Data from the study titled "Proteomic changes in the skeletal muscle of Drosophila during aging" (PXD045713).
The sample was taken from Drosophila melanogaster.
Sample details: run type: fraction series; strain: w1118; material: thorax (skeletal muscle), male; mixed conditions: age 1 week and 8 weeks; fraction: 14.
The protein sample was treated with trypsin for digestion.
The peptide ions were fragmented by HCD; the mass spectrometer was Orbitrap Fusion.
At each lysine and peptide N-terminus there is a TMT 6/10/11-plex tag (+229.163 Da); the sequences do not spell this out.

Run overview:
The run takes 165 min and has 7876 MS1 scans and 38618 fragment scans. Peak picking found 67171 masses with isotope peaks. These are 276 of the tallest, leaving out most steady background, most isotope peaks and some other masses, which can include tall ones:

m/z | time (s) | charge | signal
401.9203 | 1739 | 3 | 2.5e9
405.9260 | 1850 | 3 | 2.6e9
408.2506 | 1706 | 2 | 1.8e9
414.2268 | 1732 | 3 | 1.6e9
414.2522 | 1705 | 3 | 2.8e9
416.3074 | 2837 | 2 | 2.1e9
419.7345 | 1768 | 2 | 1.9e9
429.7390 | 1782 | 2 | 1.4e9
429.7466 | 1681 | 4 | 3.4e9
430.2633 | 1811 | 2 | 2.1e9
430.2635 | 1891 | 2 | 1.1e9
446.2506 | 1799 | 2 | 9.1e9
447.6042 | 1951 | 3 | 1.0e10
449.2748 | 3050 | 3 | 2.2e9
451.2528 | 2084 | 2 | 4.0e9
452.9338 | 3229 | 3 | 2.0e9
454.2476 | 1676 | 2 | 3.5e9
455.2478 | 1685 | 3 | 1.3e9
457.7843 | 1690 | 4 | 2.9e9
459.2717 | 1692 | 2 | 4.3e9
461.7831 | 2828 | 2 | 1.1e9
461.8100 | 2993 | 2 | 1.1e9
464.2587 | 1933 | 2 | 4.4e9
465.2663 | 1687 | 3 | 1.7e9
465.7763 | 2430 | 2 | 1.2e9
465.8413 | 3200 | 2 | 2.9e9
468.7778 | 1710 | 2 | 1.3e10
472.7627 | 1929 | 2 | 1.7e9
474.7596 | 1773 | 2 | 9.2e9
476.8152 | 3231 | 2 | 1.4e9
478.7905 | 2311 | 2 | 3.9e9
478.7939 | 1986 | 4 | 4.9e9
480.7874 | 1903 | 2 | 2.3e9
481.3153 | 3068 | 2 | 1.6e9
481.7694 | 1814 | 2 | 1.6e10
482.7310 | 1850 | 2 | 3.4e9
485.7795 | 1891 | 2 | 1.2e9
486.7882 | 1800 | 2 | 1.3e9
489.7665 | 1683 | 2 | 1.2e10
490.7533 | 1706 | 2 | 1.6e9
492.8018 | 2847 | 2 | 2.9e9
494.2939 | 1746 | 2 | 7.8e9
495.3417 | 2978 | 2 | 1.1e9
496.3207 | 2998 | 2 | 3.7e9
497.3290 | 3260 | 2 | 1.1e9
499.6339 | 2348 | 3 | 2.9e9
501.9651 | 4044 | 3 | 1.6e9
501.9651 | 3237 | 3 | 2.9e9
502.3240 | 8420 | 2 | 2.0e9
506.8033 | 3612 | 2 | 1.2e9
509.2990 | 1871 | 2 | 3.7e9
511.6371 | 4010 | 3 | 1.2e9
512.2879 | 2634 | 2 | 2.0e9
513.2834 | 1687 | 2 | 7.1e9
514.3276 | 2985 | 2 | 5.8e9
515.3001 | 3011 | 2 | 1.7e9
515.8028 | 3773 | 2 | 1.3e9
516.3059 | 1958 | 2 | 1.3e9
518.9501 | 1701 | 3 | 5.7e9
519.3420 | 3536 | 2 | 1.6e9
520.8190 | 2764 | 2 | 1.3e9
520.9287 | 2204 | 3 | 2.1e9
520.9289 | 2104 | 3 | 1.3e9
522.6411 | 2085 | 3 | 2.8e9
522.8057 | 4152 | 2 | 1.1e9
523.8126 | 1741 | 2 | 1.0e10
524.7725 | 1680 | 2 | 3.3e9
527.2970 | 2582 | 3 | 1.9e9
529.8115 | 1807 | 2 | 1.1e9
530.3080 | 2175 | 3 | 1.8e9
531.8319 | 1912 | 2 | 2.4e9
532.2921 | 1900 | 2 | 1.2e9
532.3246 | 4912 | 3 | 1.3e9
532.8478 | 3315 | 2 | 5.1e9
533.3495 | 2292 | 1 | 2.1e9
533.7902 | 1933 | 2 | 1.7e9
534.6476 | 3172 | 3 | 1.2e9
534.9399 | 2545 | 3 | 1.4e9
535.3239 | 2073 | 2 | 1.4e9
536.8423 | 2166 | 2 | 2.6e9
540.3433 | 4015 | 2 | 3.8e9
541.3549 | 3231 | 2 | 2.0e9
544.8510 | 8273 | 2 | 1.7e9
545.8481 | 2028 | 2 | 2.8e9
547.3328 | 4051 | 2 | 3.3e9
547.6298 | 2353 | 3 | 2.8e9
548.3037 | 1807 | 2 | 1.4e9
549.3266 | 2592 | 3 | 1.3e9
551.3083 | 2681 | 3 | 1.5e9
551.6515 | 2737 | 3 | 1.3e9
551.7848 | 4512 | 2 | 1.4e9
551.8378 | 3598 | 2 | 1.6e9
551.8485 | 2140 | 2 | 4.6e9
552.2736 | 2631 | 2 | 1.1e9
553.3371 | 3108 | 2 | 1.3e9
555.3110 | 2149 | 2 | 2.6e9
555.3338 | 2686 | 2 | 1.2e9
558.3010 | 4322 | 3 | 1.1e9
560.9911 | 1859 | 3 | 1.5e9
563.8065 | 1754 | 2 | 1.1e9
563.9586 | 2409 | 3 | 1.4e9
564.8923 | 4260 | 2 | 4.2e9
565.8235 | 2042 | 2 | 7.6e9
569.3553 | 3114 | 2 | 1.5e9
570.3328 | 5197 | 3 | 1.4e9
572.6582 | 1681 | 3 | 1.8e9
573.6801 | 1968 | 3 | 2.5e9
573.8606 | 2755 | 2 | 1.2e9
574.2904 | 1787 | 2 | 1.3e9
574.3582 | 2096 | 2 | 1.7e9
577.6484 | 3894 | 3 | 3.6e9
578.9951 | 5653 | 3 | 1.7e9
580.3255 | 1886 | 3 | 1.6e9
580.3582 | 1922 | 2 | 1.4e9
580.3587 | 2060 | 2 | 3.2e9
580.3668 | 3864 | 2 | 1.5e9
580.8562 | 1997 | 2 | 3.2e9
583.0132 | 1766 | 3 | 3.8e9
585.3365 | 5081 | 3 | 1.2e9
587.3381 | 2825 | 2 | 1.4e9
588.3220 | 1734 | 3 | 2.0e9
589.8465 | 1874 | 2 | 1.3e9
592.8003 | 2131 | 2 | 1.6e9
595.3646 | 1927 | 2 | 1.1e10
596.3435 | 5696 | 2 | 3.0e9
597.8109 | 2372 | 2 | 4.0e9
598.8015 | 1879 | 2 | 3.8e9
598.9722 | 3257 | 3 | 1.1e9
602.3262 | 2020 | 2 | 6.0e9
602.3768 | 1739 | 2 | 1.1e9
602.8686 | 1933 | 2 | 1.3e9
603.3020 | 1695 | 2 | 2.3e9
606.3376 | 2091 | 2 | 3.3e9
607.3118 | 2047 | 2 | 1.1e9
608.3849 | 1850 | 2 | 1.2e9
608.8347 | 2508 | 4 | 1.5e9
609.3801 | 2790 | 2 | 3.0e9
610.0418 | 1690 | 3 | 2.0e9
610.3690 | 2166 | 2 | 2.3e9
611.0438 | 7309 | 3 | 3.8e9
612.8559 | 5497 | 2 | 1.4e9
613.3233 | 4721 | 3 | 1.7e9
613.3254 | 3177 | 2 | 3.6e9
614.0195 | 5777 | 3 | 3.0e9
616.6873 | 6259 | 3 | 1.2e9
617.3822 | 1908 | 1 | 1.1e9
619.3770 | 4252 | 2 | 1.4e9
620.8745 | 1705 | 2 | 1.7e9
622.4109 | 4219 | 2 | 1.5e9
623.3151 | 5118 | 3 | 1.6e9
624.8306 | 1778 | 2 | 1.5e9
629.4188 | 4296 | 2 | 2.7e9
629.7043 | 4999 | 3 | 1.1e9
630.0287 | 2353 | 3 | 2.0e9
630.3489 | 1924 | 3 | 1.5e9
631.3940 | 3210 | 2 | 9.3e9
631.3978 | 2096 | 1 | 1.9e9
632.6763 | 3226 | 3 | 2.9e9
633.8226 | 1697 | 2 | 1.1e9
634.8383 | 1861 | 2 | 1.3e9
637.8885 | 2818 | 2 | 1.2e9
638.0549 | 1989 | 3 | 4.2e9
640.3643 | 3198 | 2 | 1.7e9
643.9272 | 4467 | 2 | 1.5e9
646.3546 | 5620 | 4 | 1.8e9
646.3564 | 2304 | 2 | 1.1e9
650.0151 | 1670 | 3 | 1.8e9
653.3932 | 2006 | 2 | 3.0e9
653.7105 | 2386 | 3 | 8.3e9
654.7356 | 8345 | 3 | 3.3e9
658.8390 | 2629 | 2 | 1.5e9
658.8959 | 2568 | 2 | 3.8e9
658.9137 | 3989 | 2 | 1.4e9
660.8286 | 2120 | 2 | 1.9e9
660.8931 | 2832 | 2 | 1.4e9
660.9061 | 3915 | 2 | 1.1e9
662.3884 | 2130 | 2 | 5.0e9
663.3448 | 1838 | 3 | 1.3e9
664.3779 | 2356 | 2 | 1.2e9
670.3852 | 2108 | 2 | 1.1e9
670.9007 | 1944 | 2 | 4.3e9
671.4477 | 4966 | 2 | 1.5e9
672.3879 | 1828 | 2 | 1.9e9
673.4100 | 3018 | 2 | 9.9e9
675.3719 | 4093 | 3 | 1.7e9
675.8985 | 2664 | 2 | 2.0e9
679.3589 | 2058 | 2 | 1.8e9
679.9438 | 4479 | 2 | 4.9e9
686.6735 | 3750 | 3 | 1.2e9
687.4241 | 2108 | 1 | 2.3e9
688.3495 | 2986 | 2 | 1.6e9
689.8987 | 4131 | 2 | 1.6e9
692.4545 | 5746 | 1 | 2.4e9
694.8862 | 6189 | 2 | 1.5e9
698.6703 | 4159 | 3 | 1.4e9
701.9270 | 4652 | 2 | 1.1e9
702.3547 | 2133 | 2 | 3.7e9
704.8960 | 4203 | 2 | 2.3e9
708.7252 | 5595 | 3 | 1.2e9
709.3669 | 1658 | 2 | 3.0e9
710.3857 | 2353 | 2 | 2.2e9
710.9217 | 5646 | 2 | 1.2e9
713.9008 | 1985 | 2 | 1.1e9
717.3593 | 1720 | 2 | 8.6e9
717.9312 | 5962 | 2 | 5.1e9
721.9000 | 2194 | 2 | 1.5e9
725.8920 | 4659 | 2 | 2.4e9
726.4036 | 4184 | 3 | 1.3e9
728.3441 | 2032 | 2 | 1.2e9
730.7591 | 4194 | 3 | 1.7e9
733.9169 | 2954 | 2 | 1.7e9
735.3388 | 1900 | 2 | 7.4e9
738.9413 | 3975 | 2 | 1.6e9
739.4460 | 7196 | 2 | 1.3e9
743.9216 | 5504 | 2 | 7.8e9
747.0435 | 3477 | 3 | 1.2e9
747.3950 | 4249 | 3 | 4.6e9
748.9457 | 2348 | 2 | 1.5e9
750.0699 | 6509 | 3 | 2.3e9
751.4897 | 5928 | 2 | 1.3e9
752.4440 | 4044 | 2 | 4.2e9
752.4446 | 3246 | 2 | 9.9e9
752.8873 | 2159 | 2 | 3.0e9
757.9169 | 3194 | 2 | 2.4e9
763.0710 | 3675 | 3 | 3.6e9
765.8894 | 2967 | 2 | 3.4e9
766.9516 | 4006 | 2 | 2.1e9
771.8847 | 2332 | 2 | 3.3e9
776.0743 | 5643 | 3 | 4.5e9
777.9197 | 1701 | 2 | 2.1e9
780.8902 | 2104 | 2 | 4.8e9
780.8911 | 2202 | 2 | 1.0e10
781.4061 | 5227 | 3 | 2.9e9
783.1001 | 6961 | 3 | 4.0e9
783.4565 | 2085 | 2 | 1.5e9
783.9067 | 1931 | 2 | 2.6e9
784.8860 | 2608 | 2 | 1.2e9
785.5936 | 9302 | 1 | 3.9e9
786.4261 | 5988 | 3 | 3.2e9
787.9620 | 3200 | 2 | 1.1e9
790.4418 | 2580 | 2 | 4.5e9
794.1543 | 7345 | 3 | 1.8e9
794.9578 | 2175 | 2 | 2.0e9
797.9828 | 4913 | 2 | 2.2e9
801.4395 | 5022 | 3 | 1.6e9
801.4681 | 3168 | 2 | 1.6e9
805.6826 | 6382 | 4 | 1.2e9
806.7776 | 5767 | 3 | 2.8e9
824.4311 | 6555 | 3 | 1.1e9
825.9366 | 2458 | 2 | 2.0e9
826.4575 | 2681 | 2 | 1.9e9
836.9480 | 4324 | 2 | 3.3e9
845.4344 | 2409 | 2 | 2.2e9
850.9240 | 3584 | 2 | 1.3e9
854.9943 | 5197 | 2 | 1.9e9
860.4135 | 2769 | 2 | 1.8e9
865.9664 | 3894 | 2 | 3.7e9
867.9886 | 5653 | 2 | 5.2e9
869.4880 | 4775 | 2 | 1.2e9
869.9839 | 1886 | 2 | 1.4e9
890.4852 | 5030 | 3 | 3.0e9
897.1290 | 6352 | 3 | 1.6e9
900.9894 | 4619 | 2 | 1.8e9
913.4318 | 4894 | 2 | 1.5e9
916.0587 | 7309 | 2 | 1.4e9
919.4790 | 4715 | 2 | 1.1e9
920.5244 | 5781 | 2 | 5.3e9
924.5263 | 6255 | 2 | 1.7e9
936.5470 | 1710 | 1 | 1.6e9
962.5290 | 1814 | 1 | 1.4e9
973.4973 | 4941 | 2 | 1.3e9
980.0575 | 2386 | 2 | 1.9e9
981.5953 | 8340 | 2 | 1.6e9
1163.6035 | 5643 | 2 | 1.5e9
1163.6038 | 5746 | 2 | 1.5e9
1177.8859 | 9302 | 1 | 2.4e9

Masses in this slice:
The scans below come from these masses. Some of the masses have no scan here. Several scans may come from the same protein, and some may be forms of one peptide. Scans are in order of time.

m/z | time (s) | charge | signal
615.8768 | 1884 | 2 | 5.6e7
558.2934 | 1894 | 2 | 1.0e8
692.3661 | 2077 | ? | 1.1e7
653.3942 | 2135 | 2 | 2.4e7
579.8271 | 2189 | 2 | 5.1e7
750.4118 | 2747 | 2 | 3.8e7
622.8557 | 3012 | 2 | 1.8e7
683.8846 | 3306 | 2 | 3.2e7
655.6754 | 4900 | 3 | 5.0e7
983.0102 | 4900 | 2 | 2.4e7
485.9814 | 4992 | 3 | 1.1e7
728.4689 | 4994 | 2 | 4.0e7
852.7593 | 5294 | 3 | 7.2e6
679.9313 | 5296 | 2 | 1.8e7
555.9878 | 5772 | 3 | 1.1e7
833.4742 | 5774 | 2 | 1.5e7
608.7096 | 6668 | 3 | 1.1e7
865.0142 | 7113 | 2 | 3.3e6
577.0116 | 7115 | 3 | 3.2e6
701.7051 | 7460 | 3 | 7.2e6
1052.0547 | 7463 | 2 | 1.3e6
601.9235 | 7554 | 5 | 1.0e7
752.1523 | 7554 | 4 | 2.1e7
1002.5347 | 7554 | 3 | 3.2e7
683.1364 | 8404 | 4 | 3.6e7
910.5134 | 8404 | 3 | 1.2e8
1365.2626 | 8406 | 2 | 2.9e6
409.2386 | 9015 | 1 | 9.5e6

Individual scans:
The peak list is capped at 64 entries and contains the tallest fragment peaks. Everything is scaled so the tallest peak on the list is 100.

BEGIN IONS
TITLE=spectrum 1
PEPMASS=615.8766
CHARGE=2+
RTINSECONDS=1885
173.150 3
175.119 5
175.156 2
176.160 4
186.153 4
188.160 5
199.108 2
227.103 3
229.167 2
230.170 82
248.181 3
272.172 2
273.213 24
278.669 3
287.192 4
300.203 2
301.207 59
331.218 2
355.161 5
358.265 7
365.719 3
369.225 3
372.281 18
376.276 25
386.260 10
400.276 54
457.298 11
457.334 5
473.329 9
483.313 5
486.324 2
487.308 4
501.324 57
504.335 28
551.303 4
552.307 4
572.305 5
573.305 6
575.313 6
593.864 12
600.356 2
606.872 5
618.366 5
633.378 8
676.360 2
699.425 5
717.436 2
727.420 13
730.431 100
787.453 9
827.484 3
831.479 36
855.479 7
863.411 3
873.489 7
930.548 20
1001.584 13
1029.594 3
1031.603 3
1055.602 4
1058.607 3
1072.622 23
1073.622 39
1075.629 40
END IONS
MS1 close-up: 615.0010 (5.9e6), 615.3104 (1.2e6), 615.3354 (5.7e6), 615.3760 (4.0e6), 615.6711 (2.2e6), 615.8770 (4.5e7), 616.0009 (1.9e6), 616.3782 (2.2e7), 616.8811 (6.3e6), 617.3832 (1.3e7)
Top candidate: AVTPEQK - 99%
Source protein: SD06626p (Chro, Q8T9D1)
Labelled peaks:
int TP 199.108
int PE 227.103
tag ion 230.170
a1 273.213
b1 301.207
int PEQ 355.161
y1-H2O 358.265
y4^2 365.719
a2 372.281
y1 376.276
b2 400.276
a3 473.329
b3-H2O 483.313
y2-H2O 486.324
y2-NH3 487.308
b3 501.324
y2 504.335
p-H2O^2 606.872
y3 633.378
a5 699.425
b5 727.420
y4 730.431
a6 827.484
y5 831.479
b6 855.479
y6 930.548

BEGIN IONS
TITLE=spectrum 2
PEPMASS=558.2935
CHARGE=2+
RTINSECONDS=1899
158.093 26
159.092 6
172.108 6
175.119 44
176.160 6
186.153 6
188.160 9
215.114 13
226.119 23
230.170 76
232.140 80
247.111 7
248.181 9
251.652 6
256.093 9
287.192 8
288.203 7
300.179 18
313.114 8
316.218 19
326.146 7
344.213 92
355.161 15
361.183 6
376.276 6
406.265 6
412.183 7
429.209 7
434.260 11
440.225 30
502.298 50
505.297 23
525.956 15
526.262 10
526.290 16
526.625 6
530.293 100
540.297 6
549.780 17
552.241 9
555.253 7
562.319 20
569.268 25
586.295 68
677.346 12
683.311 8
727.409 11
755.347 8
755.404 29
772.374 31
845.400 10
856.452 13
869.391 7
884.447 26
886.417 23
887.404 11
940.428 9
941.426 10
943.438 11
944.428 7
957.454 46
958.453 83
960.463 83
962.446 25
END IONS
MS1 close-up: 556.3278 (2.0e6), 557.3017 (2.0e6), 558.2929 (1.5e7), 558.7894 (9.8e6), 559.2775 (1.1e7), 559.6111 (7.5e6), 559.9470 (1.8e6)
Top candidate: NWPQEGR - 99%
Source protein: ABC-type glutathione-S-conjugate transporter (MRP, Q7KTC0)
Labelled peaks:
y1-NH3 158.093
imm. W 159.092
y1 175.119
y2-NH3 215.114
int PQ 226.119
tag ion 230.170
y2 232.140
a1 316.218
b1 344.213
int PQE 355.161
y3 361.183
int PQEG 412.183
a2 502.298
b2 530.293
p-NH3^2 549.780
y5-NH3 569.268
y5 586.295
a4 727.409
y6-NH3 755.347
b4 755.404
y6 772.374
a5 856.452
b5 884.447

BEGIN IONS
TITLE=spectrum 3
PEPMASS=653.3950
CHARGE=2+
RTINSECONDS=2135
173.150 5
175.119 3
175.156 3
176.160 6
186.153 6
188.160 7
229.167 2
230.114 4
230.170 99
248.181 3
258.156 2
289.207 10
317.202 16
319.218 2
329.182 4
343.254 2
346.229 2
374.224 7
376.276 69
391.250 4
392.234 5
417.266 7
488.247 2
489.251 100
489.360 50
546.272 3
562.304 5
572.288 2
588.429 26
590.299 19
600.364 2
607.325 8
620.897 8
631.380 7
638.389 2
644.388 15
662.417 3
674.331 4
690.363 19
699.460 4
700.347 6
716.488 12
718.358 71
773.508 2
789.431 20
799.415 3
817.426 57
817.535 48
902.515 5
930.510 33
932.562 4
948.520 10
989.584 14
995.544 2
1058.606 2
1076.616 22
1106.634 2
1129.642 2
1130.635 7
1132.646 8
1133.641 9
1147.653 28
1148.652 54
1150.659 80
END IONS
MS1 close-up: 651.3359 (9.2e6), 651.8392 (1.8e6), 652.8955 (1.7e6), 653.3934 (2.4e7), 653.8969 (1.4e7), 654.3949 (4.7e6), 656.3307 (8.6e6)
Top candidate: SGDTQVLK - 99%
Source protein: RE27477p (Dmel\CG13295, Q9VRT6)
Labelled peaks:
int TQ 230.114
tag ion 230.170
a1 289.207
b1 317.202
int TQV 329.182
a2 346.229
b2 374.224
y1 376.276
b3 489.251
y2 489.360
a4 562.304
b4-H2O 572.288
y3 588.429
b4 590.299
p-H2O^2 644.388
a5 690.363
y4-NH3 699.460
b5-H2O 700.347
y4 716.488
b5 718.358
a6 789.431
b6-H2O 799.415
b6 817.426
y5 817.535
a7 902.515
b7 930.510
y6 932.562
y7 989.584

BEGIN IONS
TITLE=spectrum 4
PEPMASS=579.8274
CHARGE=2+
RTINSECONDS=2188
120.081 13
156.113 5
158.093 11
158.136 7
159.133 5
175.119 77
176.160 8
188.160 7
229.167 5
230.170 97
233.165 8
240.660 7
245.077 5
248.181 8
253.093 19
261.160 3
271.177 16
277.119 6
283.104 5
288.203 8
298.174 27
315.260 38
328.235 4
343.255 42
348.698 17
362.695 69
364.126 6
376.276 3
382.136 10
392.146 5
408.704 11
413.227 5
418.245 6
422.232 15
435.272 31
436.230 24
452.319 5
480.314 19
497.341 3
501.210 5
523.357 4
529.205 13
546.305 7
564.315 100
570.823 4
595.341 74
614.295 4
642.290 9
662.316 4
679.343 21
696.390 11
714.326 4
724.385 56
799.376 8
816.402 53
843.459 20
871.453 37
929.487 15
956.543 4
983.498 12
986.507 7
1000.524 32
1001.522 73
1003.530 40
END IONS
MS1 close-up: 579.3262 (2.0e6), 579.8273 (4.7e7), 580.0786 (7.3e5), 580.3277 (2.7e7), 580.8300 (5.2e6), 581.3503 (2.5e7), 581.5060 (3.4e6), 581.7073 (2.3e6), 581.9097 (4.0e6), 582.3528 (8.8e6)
Top candidate: IHDEFIR - 99%
Source protein: 10-formyltetrahydrofolate dehydrogenase (CG8665, Q6NNU7)
Labelled peaks:
imm. F 120.081
y1-NH3 158.093
y1 175.119
tag ion 230.170
int FI-CO 233.165
int DE 245.077
int HD 253.093
int FI 261.160
y2-NH3 271.177
int EF 277.119
y2 288.203
a1 315.260
b1 343.255
b4^2 362.695
int HDE-H2O 364.126
int HDE 382.136
int DEF 392.146
y6^2 408.704
y3-NH3 418.245
y3 435.272
b5^2 436.230
a2 452.319
b2 480.314
int HDEF 529.205
y4-H2O 546.305
y4 564.315
p-H2O^2 570.823
b3 595.341
y5-NH3 662.316
y5 679.343
a4 696.390
b4 724.385
y6-NH3 799.376
y6 816.402
a5 843.459
b5 871.453

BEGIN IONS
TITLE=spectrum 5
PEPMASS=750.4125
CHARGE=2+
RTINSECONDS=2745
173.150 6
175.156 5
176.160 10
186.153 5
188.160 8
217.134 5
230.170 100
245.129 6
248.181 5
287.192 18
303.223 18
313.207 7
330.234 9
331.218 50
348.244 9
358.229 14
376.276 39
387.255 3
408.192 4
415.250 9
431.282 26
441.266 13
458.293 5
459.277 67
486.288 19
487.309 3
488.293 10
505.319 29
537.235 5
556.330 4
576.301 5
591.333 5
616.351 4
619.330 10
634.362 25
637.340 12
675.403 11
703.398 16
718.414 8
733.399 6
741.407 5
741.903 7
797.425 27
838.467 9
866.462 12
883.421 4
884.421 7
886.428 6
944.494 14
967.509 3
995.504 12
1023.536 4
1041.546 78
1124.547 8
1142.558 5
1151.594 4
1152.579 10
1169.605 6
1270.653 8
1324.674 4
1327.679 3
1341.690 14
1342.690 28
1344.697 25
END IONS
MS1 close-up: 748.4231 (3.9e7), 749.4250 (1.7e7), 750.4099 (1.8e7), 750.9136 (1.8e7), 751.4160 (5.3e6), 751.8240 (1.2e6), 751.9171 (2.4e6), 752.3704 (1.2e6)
Top candidate: TQPFYEEK - 99%
Source protein: DE-cadherin (shg, Q24298)
Labelled peaks:
int PF-CO 217.134
tag ion 230.170
int PF 245.129
a1 303.223
b1 331.218
y1 376.276
int PFY 408.192
a2 431.282
b2-H2O 441.266
b2 459.277
y2-H2O 487.309
y2-NH3 488.293
y2 505.319
int PFYE 537.235
b3 556.330
y7-H2O^2 576.301
y3-H2O 616.351
y3 634.362
a4 675.403
b4 703.398
p-H2O^2 741.407
p-NH3^2 741.903
y4 797.425
a5 838.467
b5 866.462
y5 944.494
a6 967.509
b6 995.504
y6-H2O 1023.536
y6 1041.546
b7 1124.547
y7-H2O 1151.594
y7-NH3 1152.579
y7 1169.605

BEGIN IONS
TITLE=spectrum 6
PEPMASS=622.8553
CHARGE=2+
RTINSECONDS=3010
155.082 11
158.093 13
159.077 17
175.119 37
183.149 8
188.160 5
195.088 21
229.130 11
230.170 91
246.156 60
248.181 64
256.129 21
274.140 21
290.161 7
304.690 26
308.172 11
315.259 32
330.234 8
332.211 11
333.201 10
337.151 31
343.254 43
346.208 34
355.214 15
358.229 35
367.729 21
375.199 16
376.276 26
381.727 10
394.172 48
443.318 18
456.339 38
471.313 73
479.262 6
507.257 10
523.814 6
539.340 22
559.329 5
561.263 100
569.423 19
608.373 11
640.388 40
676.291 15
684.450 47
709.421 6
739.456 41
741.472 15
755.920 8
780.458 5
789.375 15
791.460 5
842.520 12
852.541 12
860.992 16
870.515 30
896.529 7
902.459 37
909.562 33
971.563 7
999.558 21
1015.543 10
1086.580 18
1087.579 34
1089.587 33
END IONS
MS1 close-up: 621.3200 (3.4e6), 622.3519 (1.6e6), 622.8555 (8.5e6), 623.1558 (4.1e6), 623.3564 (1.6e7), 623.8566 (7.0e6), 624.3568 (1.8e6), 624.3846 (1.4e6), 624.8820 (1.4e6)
Top candidate: ILIDGEEAR - 99%
Source protein: LD37974p (PIG-U, Q9VLK0)
Labelled peaks:
y1-NH3 158.093
y1 175.119
y2-NH3 229.130
tag ion 230.170
y2 246.156
a1 315.259
b1 343.254
y3 375.199
b2 456.339
y5 561.263
b3 569.423
y6 676.291
b4 684.450
b5 741.472
y7 789.375
a6 842.520
b6 870.515
y8 902.459
a7 971.563
b7 999.558

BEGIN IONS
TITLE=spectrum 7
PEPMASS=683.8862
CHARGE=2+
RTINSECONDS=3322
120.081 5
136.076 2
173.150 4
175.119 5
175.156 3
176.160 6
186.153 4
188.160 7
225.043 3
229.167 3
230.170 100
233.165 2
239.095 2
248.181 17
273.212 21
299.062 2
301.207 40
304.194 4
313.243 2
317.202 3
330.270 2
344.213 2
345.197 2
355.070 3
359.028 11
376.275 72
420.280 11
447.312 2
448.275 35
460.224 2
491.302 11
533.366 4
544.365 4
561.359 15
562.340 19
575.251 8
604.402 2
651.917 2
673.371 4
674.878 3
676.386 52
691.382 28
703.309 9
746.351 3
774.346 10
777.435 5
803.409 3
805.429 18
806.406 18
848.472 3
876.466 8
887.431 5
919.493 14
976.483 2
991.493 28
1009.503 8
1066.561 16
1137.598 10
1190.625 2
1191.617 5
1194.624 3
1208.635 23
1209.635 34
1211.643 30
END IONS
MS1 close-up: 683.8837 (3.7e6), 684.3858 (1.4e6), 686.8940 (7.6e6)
Top candidate: AFLDEADK - 99%
Source protein: Putative riboflavin kinase (Rfk, O76206)
Labelled peaks:
imm. F 120.081
tag ion 230.170
a1 273.212
b1 301.207
y1 376.275
a2 420.280
b2 448.275
y2 491.302
a3 533.366
b3 561.359
y3 562.340
y4-H2O 673.371
p-H2O^2 674.878
b4 676.386
y4 691.382
a5 777.435
b5 805.429
y5 806.406
a6 848.472
b6 876.466
y6 919.493
b7 991.493
y7 1066.561

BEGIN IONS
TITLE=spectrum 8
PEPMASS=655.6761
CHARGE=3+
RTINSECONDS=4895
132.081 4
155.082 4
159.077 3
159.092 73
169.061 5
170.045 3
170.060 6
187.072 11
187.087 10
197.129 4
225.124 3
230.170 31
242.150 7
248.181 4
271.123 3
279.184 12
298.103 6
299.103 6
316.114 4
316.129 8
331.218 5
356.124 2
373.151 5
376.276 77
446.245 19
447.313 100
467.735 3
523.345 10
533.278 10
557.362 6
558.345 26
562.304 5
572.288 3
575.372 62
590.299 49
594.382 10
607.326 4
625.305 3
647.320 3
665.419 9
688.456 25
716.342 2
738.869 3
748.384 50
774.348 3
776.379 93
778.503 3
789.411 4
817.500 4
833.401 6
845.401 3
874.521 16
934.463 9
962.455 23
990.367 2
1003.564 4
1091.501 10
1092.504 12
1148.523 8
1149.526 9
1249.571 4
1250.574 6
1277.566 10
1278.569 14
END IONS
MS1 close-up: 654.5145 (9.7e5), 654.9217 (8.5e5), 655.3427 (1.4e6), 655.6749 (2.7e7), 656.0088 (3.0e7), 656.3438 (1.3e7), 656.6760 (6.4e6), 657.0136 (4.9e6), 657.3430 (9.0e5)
Top candidate: TDSGWWEGELQAK - 99%
Source protein: Dynamin associated protein 160, isoform D (Dap160, M9ND00)
Labelled peaks:
int EG-CO 159.077
imm. W 159.092
int EG-H2O 169.061
int EG 187.072
tag ion 230.170
int LQ 242.150
int EGE-H2O 298.103
int EGE 316.114
int WE 316.129
b1 331.218
int WEG 373.151
y1 376.276
b2 446.245
y2 447.313
b3 533.278
y3-H2O 557.362
y3-NH3 558.345
a4 562.304
b4-H2O 572.288
y3 575.372
b4 590.299
y4 688.456
a5 748.384
b5 776.379
y5 817.500
y6 874.521
a6 934.463
b6 962.455
y7 1003.564
b7 1091.501
b7 13C 1092.504
b8 1148.523
b8 13C 1149.526
a9 1249.571
b9 1277.566
b9 13C 1278.569

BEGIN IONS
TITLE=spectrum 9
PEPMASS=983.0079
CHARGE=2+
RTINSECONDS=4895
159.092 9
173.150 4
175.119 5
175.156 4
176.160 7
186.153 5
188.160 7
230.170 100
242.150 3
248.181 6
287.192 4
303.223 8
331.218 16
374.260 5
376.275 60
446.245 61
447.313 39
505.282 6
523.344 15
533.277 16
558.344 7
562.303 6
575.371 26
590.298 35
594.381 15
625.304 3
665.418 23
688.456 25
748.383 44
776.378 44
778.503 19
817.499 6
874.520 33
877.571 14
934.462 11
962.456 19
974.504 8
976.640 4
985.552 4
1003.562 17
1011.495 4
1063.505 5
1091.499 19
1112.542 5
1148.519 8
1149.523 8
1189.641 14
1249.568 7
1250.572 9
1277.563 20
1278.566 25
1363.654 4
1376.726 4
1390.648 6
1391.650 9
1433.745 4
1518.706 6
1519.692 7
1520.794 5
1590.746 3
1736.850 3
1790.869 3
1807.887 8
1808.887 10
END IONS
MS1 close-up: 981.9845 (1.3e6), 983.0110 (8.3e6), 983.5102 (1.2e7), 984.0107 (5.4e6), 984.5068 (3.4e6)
The same neutral mass as scan 8, at another charge and at about the same time. Shared peaks include scan 8's b9, y1, y2, y3, y4, y5, y6 and y7.
Top candidate: TDSGWWEGELQAK - 99%
Source protein: Dynamin associated protein 160, isoform D (Dap160, M9ND00)
Labelled peaks:
imm. W 159.092
tag ion 230.170
int LQ 242.150
a1 303.223
b1 331.218
y1 376.275
b2 446.245
y2 447.313
a3 505.282
b3 533.277
y3-NH3 558.344
a4 562.303
y3 575.371
b4 590.298
y4 688.456
a5 748.383
b5 776.378
y5 817.499
y6 874.520
a6 934.462
b6 962.456
p-NH3^2 974.504
y7-H2O 985.552
y7 1003.562
a7 1063.505
b7 1091.499
b8 1148.519
b8 13C 1149.523
y8 1189.641
a9 1249.568
a9 13C 1250.572
b9 1277.563
b9 13C 1278.566
b10 1390.648
b10 13C 1391.650
b11 1518.706

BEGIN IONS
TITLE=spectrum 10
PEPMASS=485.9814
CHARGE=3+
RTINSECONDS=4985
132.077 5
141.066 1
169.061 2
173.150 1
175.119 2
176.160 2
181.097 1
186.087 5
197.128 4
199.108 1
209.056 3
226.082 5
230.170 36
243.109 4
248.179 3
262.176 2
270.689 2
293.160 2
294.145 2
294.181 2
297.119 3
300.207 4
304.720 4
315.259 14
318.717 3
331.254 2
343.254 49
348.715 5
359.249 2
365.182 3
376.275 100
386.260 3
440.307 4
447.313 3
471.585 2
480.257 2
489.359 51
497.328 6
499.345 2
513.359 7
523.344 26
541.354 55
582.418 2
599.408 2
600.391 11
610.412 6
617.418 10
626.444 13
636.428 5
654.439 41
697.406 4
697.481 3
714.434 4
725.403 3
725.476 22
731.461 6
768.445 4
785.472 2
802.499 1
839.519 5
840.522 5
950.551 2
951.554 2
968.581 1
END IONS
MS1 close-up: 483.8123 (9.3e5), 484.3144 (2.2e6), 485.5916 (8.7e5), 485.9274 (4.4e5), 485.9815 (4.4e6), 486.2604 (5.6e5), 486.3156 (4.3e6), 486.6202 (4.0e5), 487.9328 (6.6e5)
Top candidate: LPTLANQLK - 99%
Source protein: SD06626p (Chro, Q8T9D1)
Labelled peaks:
int PT-H2O 181.097
int AN 186.087
int PT 199.108
tag ion 230.170
int NQ 243.109
a1 315.259
b1 343.254
y1-NH3 359.249
y1 376.275
b2 440.307
y2 489.359
a3 513.359
b3-H2O 523.344
b3 541.354
y3-H2O 599.408
y3-NH3 600.391
y3 617.418
a4 626.444
b4-H2O 636.428
b4 654.439
a5 697.481
y4-NH3 714.434
b5 725.476
y4 731.461
y5-NH3 785.472
y5 802.499
b6 839.519
b6 13C 840.522
b7-NH3 950.551

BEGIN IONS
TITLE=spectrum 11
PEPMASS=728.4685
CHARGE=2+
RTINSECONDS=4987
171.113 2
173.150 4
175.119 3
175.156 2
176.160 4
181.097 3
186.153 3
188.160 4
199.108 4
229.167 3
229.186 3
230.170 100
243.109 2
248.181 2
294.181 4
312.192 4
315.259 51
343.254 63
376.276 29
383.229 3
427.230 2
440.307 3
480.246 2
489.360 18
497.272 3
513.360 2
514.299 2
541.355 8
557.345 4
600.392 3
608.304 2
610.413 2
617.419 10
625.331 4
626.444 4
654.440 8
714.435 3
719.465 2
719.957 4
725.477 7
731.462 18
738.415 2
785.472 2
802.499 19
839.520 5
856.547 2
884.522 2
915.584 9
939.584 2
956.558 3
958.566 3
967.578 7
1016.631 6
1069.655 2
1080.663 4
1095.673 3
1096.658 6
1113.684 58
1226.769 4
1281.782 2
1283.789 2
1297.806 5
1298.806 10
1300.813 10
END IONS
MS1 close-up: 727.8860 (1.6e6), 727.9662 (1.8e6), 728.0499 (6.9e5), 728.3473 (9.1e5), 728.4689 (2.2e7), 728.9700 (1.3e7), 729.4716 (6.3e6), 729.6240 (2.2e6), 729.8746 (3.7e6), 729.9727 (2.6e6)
Same neutral mass as scan 10, in a different charge state and at about the same time. Shared peaks include scan 10's b4, b5, b6, y1, y2, y3, y4 and y5.
Top candidate: LPTLANQLK - 99%
Source protein: SD06626p (Chro, Q8T9D1)
Labelled peaks:
int PT-CO 171.113
int PT-H2O 181.097
int PT 199.108
tag ion 230.170
int NQ 243.109
int PTL-H2O 294.181
int PTL 312.192
a1 315.259
b1 343.254
y1 376.276
int PTLA 383.229
int LANQ 427.230
b2 440.307
y2 489.360
int PTLAN 497.272
a3 513.360
b3 541.355
y8^2 557.345
y3-NH3 600.392
y3 617.419
int PTLANQ 625.331
a4 626.444
b4 654.440
y4-NH3 714.435
p-H2O^2 719.465
p-NH3^2 719.957
b5 725.477
y4 731.462
y5-NH3 785.472
y5 802.499
b6 839.520
y6 915.584
a7 939.584
b7 967.578
y7 1016.631
b8 1080.663
y8-H2O 1095.673
y8-NH3 1096.658
y8 1113.684

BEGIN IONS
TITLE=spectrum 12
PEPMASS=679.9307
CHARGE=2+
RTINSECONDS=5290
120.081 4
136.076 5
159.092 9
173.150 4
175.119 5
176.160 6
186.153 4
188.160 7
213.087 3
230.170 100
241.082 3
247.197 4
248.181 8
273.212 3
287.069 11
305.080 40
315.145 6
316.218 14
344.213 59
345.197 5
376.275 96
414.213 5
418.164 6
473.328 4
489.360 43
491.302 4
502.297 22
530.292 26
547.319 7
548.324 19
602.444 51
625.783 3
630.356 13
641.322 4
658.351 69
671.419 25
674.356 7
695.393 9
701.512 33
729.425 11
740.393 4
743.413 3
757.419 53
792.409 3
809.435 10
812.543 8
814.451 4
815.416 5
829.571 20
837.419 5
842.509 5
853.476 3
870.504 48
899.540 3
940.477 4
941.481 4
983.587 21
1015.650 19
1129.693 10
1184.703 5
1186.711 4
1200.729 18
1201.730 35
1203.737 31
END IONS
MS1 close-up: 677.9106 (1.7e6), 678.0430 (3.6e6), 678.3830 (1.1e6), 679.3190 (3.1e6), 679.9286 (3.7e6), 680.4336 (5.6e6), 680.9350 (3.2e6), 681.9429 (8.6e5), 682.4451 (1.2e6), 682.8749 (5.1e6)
Top candidate: NWQVLIK - 99%
Source protein: DE-cadherin (shg, Q24298)
Labelled peaks:
imm. W 159.092
tag ion 230.170
int WQ 315.145
a1 316.218
b1 344.213
y1 376.275
int WQV 414.213
y2 489.360
a2 502.297
b2 530.292
y3 602.444
a3 630.356
b3-NH3 641.322
b3 658.351
p-NH3^2 671.419
y4 701.512
a4 729.425
b4-NH3 740.393
b4 757.419
y5-NH3 812.543
y5 829.571
a5 842.509
b5-NH3 853.476
b5 870.504
b6 983.587
y6 1015.650

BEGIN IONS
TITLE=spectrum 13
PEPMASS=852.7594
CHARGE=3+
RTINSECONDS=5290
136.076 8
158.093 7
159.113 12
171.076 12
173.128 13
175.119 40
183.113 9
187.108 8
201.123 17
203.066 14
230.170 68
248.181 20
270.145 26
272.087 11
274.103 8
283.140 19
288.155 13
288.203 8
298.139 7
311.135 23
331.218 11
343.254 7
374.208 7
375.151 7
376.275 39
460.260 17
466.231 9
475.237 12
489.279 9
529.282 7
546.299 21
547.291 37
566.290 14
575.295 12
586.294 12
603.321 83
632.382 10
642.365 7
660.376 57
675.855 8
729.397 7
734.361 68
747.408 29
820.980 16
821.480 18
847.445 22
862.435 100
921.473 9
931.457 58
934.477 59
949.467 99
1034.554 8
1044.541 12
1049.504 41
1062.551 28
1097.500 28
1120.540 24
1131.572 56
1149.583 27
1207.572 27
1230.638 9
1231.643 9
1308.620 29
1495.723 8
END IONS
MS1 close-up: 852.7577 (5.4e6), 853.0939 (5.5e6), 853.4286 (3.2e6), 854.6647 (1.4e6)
Top candidate: TESLSDSISVTSADSLMGGGGSLR - 99%
Source protein: ABC-type glutathione-S-conjugate transporter (MRP, Q7KTC0)
Labelled peaks:
y1-NH3 158.093
int SV-CO 159.113
int SL-CO 173.128
y1 175.119
int SL-H2O 183.113
int SV 187.108
int SL 201.123
int SD 203.066
tag ion 230.170
int SLS-H2O 270.145
int SAD 274.103
int SLS 288.155
y2 288.203
b1 331.218
int TSAD 375.151
b2 460.260
y5 489.279
b3-H2O 529.282
y6 546.299
b3 547.291
y7-NH3 586.294
y7 603.321
a4 632.382
b4-H2O 642.365
b4 660.376
b5-H2O 729.397
y8 734.361
b5 747.408
y9 847.445
b6 862.435
a7 921.473
b7-H2O 931.457
y10 934.477
b7 949.467
a8 1034.554
b8-H2O 1044.541
y11 1049.504
b8 1062.551
y12 1120.540
b9-H2O 1131.572
b9 1149.583
y13 1207.572
b10-H2O 1230.638
b10-H2O 13C 1231.643
y14 1308.620

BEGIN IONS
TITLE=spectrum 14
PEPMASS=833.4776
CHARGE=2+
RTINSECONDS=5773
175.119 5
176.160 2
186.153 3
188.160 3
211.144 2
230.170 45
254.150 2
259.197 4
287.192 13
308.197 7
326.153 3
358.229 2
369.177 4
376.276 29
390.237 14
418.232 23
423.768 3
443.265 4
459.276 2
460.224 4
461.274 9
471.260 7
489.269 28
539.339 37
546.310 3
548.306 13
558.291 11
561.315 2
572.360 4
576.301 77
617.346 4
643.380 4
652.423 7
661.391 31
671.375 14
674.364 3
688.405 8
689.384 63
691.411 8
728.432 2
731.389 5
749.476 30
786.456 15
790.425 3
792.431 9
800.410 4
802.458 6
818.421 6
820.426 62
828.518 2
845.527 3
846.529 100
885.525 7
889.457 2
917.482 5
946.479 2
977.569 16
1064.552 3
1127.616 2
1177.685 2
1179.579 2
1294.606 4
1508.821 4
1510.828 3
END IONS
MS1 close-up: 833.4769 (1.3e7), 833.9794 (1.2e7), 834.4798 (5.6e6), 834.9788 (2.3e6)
Top candidate: GMASIMPPIYK - 99%
Source protein: ABC-type glutathione-S-conjugate transporter (MRP, Q7KTC0)
Labelled peaks:
int PI 211.144
tag ion 230.170
a1 259.197
b1 287.192
int PPI 308.197
int MPP 326.153
y1 376.276
a2 390.237
b2 418.232
y5^2 423.768
a3 461.274
b3-H2O 471.260
b3 489.269
y2 539.339
a4 548.306
b4-H2O 558.291
b4 576.301
y3 652.423
a5 661.391
b5-H2O 671.375
b5 689.384
y4 749.476
a6 792.431
b6 820.426
y5 846.529
b7 917.482
y6 977.569
b9 1127.616
y8 1177.685

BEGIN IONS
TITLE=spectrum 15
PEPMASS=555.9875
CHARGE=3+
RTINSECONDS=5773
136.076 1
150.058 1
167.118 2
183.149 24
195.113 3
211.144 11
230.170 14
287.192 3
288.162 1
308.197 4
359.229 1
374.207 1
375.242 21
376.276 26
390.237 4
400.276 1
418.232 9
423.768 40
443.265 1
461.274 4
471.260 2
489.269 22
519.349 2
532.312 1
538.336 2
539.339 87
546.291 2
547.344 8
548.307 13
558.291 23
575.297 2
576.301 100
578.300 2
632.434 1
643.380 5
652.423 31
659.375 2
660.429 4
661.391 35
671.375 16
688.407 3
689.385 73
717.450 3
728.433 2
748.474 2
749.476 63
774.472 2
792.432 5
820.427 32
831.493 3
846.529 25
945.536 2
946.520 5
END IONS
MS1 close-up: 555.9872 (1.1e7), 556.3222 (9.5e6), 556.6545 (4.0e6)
Same neutral mass as scan 14, at another charge and at about the same time. Recurring here: that scan's b5, b6, y1, y2, y3, y4, y5 and y5^2.
Top candidate: GMASIMPPIYK - 99%
Source protein: ABC-type glutathione-S-conjugate transporter (MRP, Q7KTC0)
Labelled peaks:
imm. Y 136.076
int PP-CO 167.118
int PI-CO 183.149
int PP 195.113
int PI 211.144
tag ion 230.170
b1 287.192
int PPI 308.197
int PIY 374.207
y4^2 375.242
y1 376.276
a2 390.237
b2 418.232
y5^2 423.768
a3 461.274
b3-H2O 471.260
b3 489.269
y2 539.339
a4 548.307
b4-H2O 558.291
b4 576.301
y3 652.423
a5 661.391
b5-H2O 671.375
b5 689.385
y4 749.476
a6 792.432
b6 820.427
y5 846.529

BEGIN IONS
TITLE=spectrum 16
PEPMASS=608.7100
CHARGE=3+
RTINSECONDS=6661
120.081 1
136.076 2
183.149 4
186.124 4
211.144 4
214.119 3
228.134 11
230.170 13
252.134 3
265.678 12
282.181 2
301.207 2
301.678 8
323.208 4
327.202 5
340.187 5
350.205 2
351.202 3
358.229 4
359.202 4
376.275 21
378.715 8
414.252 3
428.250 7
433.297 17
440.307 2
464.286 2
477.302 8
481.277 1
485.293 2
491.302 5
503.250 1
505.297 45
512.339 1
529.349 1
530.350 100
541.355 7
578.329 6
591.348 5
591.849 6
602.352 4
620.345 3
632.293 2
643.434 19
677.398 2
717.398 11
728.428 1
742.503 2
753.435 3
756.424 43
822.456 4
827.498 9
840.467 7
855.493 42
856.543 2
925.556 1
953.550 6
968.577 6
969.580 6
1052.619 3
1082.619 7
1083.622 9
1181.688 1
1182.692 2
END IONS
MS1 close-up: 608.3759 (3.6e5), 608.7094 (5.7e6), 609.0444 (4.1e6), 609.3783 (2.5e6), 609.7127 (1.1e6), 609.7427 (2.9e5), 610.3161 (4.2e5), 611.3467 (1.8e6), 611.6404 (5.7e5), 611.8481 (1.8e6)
Top candidate: AGFPPGVINVLPGK - 99%
Source protein: 10-formyltetrahydrofolate dehydrogenase (CG8665, Q6NNU7)
Labelled peaks:
imm. F 120.081
int LP-CO 183.149
int NV-CO 186.124
int LP 211.144
int NV 214.119
int IN 228.134
tag ion 230.170
int PPG 252.134
y3^2 265.678
b1 301.207
int VIN 327.202
int PPGV 351.202
b2 358.229
y1 376.275
y2 433.297
int PPGVI 464.286
a3 477.302
int PGVIN 481.277
b3 505.297
y3-H2O 512.339
y3 530.350
int PPGVIN 578.329
b4 602.352
y4 643.434
a6 728.428
y5 742.503
b6 756.424
a7 827.498
b7 855.493
y6 856.543
b8 968.577
b8 13C 969.580
b9 1082.619
b9 13C 1083.622
b10 1181.688
b10 13C 1182.692

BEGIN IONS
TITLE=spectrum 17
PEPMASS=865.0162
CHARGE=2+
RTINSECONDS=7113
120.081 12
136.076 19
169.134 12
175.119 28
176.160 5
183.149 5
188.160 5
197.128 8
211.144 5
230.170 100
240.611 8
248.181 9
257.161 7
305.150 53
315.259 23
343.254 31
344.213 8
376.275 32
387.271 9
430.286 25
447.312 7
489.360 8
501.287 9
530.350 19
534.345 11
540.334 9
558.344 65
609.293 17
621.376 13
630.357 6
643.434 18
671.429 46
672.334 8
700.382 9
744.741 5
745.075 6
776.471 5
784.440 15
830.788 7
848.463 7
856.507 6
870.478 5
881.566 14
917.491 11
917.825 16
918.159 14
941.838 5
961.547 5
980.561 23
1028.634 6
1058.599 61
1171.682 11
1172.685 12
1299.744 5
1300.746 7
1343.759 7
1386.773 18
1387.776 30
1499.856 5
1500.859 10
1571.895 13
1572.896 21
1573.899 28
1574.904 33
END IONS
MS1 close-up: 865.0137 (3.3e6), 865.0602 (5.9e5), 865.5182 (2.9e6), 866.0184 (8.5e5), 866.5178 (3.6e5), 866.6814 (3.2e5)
Top candidate: LSQLPLFAGGEIVR - 99%
Source protein: Putative riboflavin kinase (Rfk, O76206)
Labelled peaks:
imm. F 120.081
y1 175.119
tag ion 230.170
y2-NH3 257.161
a1 315.259
b1 343.254
y3 387.271
b2 430.286
a3 530.350
b3-H2O 540.334
b3 558.344
y6 630.357
a4 643.434
b4 671.429
y8 848.463
p-NH3^2 856.507
b6 881.566
y9 961.547
b7 1028.634
y10 1058.599
y11 1171.682
y11 13C 1172.685
y12 1299.744
y12 13C 1300.746
y13 1386.773
y13 13C 1387.776

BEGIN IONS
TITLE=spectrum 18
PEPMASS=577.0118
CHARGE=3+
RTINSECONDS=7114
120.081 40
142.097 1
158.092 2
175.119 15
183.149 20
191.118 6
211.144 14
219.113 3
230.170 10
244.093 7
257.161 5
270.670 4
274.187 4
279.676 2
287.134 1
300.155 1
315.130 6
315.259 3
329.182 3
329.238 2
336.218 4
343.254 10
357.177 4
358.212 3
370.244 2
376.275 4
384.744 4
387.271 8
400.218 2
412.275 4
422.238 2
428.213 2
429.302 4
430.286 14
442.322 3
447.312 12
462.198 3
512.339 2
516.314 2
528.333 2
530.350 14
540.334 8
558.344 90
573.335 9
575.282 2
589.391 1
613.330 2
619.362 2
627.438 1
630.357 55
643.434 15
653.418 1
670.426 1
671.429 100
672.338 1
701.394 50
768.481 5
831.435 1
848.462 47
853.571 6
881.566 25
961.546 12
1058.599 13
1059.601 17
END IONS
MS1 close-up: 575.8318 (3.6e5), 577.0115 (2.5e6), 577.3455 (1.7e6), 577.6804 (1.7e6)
Same neutral mass as scan 17, in a different charge state and at about the same time. Shared peaks include that scan's b4, b6, y1, y3, y6, y8, y9 and y10.
Top candidate: LSQLPLFAGGEIVR - 99%
Source protein: Putative riboflavin kinase (Rfk, O76206)
Labelled peaks:
imm. F 120.081
y1-NH3 158.092
y1 175.119
int LP-CO 183.149
int FA-CO 191.118
int LP 211.144
int FA 219.113
tag ion 230.170
int GGE 244.093
y2-NH3 257.161
y2 274.187
int GEI 300.155
int AGGE 315.130
a1 315.259
int SQL 329.182
b1 343.254
int GGEI 357.177
int PLF 358.212
y3-NH3 370.244
y3 387.271
b2-H2O 412.275
b2 430.286
y4 516.314
a3 530.350
b3-H2O 540.334
b3 558.344
y5 573.335
y6-NH3 613.330
y6 630.357
a4 643.434
b4-H2O 653.418
b4 671.429
y7 701.394
b5 768.481
y8-NH3 831.435
y8 848.462
a6 853.571
b6 881.566
y9 961.546
y10 1058.599

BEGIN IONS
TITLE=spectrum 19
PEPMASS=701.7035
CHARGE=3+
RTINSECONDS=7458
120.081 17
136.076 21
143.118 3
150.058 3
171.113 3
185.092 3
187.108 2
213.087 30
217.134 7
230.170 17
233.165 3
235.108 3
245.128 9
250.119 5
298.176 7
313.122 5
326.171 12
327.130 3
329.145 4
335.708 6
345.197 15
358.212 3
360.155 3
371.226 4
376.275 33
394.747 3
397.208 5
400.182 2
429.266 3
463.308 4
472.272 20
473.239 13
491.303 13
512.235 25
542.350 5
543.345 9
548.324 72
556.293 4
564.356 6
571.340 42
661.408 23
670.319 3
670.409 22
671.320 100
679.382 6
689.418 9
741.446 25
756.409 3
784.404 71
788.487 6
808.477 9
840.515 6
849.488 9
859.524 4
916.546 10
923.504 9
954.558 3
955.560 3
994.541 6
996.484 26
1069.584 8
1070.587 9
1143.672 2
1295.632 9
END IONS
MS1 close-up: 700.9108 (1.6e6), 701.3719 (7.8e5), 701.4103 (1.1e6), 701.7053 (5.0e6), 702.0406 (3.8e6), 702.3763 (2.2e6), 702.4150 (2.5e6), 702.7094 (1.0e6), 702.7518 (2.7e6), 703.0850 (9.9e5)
Top candidate: DPNDIPDIADFLGDK - 99%
Source protein: DE-cadherin (shg, Q24298)
Labelled peaks:
imm. F 120.081
int LG-CO 143.118
int LG 171.113
int PD-CO 185.092
int PD 213.087
tag ion 230.170
int DIP 326.171
int PND 327.130
b1 345.197
y1 376.275
int PDIA 397.208
y2 491.303
int PDIAD 512.235
y3 548.324
b3 556.293
y4 661.408
b4 671.320
a5 756.409
b5 784.404
y5 808.477
y6 923.504
y7 994.541
b7 996.484
b10 1295.632

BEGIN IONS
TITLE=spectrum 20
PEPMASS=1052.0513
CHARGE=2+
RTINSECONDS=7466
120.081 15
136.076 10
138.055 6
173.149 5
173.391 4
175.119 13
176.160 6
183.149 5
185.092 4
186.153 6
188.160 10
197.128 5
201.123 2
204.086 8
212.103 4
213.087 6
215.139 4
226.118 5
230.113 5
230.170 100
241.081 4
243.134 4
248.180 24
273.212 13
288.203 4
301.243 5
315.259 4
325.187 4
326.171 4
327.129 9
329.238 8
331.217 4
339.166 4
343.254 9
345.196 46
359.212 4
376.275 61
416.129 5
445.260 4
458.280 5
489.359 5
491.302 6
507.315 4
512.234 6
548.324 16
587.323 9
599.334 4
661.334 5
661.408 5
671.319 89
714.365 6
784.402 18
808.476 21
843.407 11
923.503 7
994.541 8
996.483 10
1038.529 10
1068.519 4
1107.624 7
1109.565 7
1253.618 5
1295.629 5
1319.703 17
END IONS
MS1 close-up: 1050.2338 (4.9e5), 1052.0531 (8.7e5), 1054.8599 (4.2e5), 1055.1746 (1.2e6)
The same neutral mass as scan 19, at another charge and at about the same time. Shared peaks include scan 19's b10, y1, y2, y3, y4, y5, y6 and y7.
Top candidate: DPNDIPDIADFLGDK - 99%
Source protein: DE-cadherin (shg, Q24298)
Labelled peaks:
imm. F 120.081
int PD-CO 185.092
int PN 212.103
int PD 213.087
tag ion 230.170
int DIP 326.171
int PND 327.129
b1 345.196
y1 376.275
y2 491.302
int PDIAD 512.234
y3 548.324
y4 661.408
b4 671.319
b5 784.402
y5 808.476
y6 923.503
y7 994.541
b7 996.483
y8 1107.624
b8 1109.565
b10 1295.629
y10 1319.703

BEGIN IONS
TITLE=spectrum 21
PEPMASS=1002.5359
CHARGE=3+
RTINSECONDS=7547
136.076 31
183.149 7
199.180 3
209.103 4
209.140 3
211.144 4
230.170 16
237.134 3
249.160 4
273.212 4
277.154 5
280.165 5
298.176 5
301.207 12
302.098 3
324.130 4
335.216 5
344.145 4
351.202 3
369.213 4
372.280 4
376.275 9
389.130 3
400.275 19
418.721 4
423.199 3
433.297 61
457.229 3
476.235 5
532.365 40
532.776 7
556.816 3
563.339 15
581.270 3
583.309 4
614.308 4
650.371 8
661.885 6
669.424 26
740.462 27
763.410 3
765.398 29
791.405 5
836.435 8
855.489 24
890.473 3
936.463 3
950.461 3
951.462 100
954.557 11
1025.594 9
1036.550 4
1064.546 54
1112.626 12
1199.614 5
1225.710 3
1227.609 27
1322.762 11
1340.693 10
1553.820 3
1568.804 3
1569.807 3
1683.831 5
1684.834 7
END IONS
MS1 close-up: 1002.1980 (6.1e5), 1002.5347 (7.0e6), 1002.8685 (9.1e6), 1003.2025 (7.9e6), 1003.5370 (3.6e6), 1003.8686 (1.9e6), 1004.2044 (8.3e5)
Top candidate: AVYSDADLYLLDDPLSAVDAHVGK - 99%
Source protein: ABC-type glutathione-S-conjugate transporter (MRP, Q7KTC0)
Labelled peaks:
imm. Y 136.076
int PL-CO 183.149
int AH 209.103
int HV-CO 209.140
int PL 211.144
tag ion 230.170
int HV 237.134
int LY-CO 249.160
a1 273.212
int LY 277.154
int PLS-H2O 280.165
int PLS 298.176
b1 301.207
int DAD 302.098
int DAH 324.130
y4^2 335.216
int LDD 344.145
int PLSA 369.213
a2 372.280
y1 376.275
int SDAD 389.130
b2 400.275
int VDAH 423.199
y2 433.297
int LLDD 457.229
y3 532.365
y9^2 556.816
b3 563.339
int PLSAVD 583.309
b4 650.371
y11^2 661.885
y4 669.424
y5 740.462
b5 765.398
b6 836.435
y6 855.489
b7 951.462
y7 954.557
y8 1025.594
a8 1036.550
b8 1064.546
y9 1112.626
a9 1199.614
y10 1225.710
b9 1227.609
y11 1322.762
b10 1340.693
b12 1568.804
b12 13C 1569.807
b13 1683.831
b13 13C 1684.834

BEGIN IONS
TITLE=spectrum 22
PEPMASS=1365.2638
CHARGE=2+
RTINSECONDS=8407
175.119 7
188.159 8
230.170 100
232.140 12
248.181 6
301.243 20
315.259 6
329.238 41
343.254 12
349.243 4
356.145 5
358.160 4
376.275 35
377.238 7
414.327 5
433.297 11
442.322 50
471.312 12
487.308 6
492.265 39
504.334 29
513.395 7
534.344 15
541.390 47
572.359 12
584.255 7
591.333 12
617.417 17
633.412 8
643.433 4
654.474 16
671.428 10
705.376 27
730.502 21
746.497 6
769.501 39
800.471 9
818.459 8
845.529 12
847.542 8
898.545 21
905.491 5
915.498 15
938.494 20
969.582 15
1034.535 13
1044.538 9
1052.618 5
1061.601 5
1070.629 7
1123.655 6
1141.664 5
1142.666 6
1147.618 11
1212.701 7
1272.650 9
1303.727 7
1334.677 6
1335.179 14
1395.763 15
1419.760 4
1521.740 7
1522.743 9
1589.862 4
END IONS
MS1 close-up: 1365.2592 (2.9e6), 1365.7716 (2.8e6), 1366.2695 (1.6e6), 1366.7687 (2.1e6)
Top candidate: VLVLDEATAAVDLETDDLIQK - 99%
Source protein: ABC-type glutathione-S-conjugate transporter (MRP, Q7KTC0)
Labelled peaks:
tag ion 230.170
a1 301.243
b1 329.238
int LDE 358.160
y1 376.275
a2 414.327
b2 442.322
y2-NH3 487.308
y2 504.334
a3 513.395
b3 541.390
y3 617.417
b4 654.474
y4 730.502
b5 769.501
y5 845.529
b6 898.545
b7 969.582
b8-H2O 1052.618
y7 1061.601
b8 1070.629
b9-H2O 1123.655
b9 1141.664
b9 13C 1142.666
b10 1212.701
y9 1303.727

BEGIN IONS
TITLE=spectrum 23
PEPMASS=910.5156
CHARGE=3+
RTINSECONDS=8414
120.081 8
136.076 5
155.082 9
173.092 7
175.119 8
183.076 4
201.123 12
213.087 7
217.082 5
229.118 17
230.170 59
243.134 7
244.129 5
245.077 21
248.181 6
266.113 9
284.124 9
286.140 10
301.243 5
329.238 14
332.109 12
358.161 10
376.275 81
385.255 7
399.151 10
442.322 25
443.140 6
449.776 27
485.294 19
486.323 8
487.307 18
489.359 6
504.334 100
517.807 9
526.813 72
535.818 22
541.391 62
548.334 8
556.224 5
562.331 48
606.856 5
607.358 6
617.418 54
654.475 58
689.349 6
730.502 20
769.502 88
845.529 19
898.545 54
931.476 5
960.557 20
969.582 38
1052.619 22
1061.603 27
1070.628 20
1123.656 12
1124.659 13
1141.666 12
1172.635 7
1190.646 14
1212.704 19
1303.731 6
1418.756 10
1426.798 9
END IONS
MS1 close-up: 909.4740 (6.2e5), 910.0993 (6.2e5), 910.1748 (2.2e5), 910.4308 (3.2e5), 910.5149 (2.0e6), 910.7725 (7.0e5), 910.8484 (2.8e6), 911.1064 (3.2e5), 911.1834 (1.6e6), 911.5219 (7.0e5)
Same neutral mass as scan 22, in a different charge state and at about the same time. Shared peaks include that scan's b10, y1, y2, y3, y4, y5, y7 and y9.
Top candidate: VLVLDEATAAVDLETDDLIQK - 99%
Source protein: ABC-type glutathione-S-conjugate transporter (MRP, Q7KTC0)
Labelled peaks:
int AT-H2O 155.082
int AT 173.092
int LD-CO 201.123
int TD 217.082
int LD 229.118
tag ion 230.170
int LE 243.134
int ATA 244.129
int DE 245.077
int AVD 286.140
a1 301.243
b1 329.238
int TDD 332.109
int LDE 358.161
y1 376.275
b2 442.322
y2-H2O 486.323
y2-NH3 487.307
y2 504.334
b3 541.391
y3 617.418
b4 654.475
y4 730.502
b5 769.502
y5 845.529
b6 898.545
y6 960.557
b7 969.582
b8-H2O 1052.619
y7 1061.603
b8 1070.628
b9-H2O 1123.656
b9-H2O 13C 1124.659
b9 1141.666
y8-H2O 1172.635
y8 1190.646
b10 1212.704
y9 1303.731
y10 1418.756
b12 1426.798

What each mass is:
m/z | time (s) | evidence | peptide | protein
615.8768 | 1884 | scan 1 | AVTPEQK | Chro
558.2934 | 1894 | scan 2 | NWPQEGR | MRP
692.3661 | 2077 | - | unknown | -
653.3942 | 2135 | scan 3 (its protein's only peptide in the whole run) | SGDTQVLK | RE27477p (Q9VRT6) (rests on one peptide)
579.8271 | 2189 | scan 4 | IHDEFIR | 10-formyltetrahydrofolate dehydrogenase (Q6NNU7)
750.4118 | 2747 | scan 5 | TQPFYEEK | shg
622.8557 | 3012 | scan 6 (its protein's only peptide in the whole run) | ILIDGEEAR | PIG-U (rests on one peptide)
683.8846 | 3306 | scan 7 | AFLDEADK | Rfk
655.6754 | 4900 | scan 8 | TDSGWWEGELQAK | Dap160
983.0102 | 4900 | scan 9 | TDSGWWEGELQAK | Dap160
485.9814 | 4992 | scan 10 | LPTLANQLK | Chro
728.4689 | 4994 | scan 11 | LPTLANQLK | Chro
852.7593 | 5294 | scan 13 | TESLSDSISVTSADSLMGGGGSLR | MRP
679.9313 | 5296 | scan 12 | NWQVLIK | shg
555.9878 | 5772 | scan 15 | GMASIMPPIYK | MRP
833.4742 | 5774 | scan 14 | GMASIMPPIYK | MRP
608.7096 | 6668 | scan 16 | AGFPPGVINVLPGK | 10-formyltetrahydrofolate dehydrogenase (Q6NNU7)
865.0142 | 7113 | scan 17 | LSQLPLFAGGEIVR | Rfk
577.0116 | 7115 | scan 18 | LSQLPLFAGGEIVR | Rfk
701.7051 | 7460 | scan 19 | DPNDIPDIADFLGDK | shg
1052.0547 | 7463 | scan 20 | DPNDIPDIADFLGDK | shg
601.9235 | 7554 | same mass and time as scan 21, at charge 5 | AVYSDADLYLLDDPLSAVDAHVGK | MRP
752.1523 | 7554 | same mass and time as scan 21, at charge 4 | AVYSDADLYLLDDPLSAVDAHVGK | MRP
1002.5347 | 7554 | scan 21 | AVYSDADLYLLDDPLSAVDAHVGK | MRP
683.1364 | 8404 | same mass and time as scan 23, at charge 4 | VLVLDEATAAVDLETDDLIQK | MRP
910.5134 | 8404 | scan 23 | VLVLDEATAAVDLETDDLIQK | MRP
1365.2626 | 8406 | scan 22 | VLVLDEATAAVDLETDDLIQK | MRP
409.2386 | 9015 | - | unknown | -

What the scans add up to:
- Scans 1, 10 and 11: 2 peptides of SD06626p (Chro, Q8T9D1). These scans cover residues 168-176 and 617-623 of its 926 residues.
- Scans 2, 13, 14, 15, 21, 22 and 23: 5 peptides of ABC-type glutathione-S-conjugate transporter (MRP, Q7KTC0). These scans cover residues 317-327, 784-807, 912-935, 1303-1309 and 1467-1487 of its 1549 residues.
- Scans 4 and 16: 2 peptides of 10-formyltetrahydrofolate dehydrogenase (CG8665, Q6NNU7). These scans cover residues 626-639 and 729-735 of its 913 residues.
- Scans 5, 12, 19 and 20: 3 peptides of DE-cadherin (shg, Q24298). These scans cover residues 696-702, 1391-1398 and 1412-1426 of its 1507 residues.
- Scans 7, 17 and 18: 2 peptides of Putative riboflavin kinase (Rfk, O76206). These scans cover residues 2-15 and 129-136 of its 153 residues.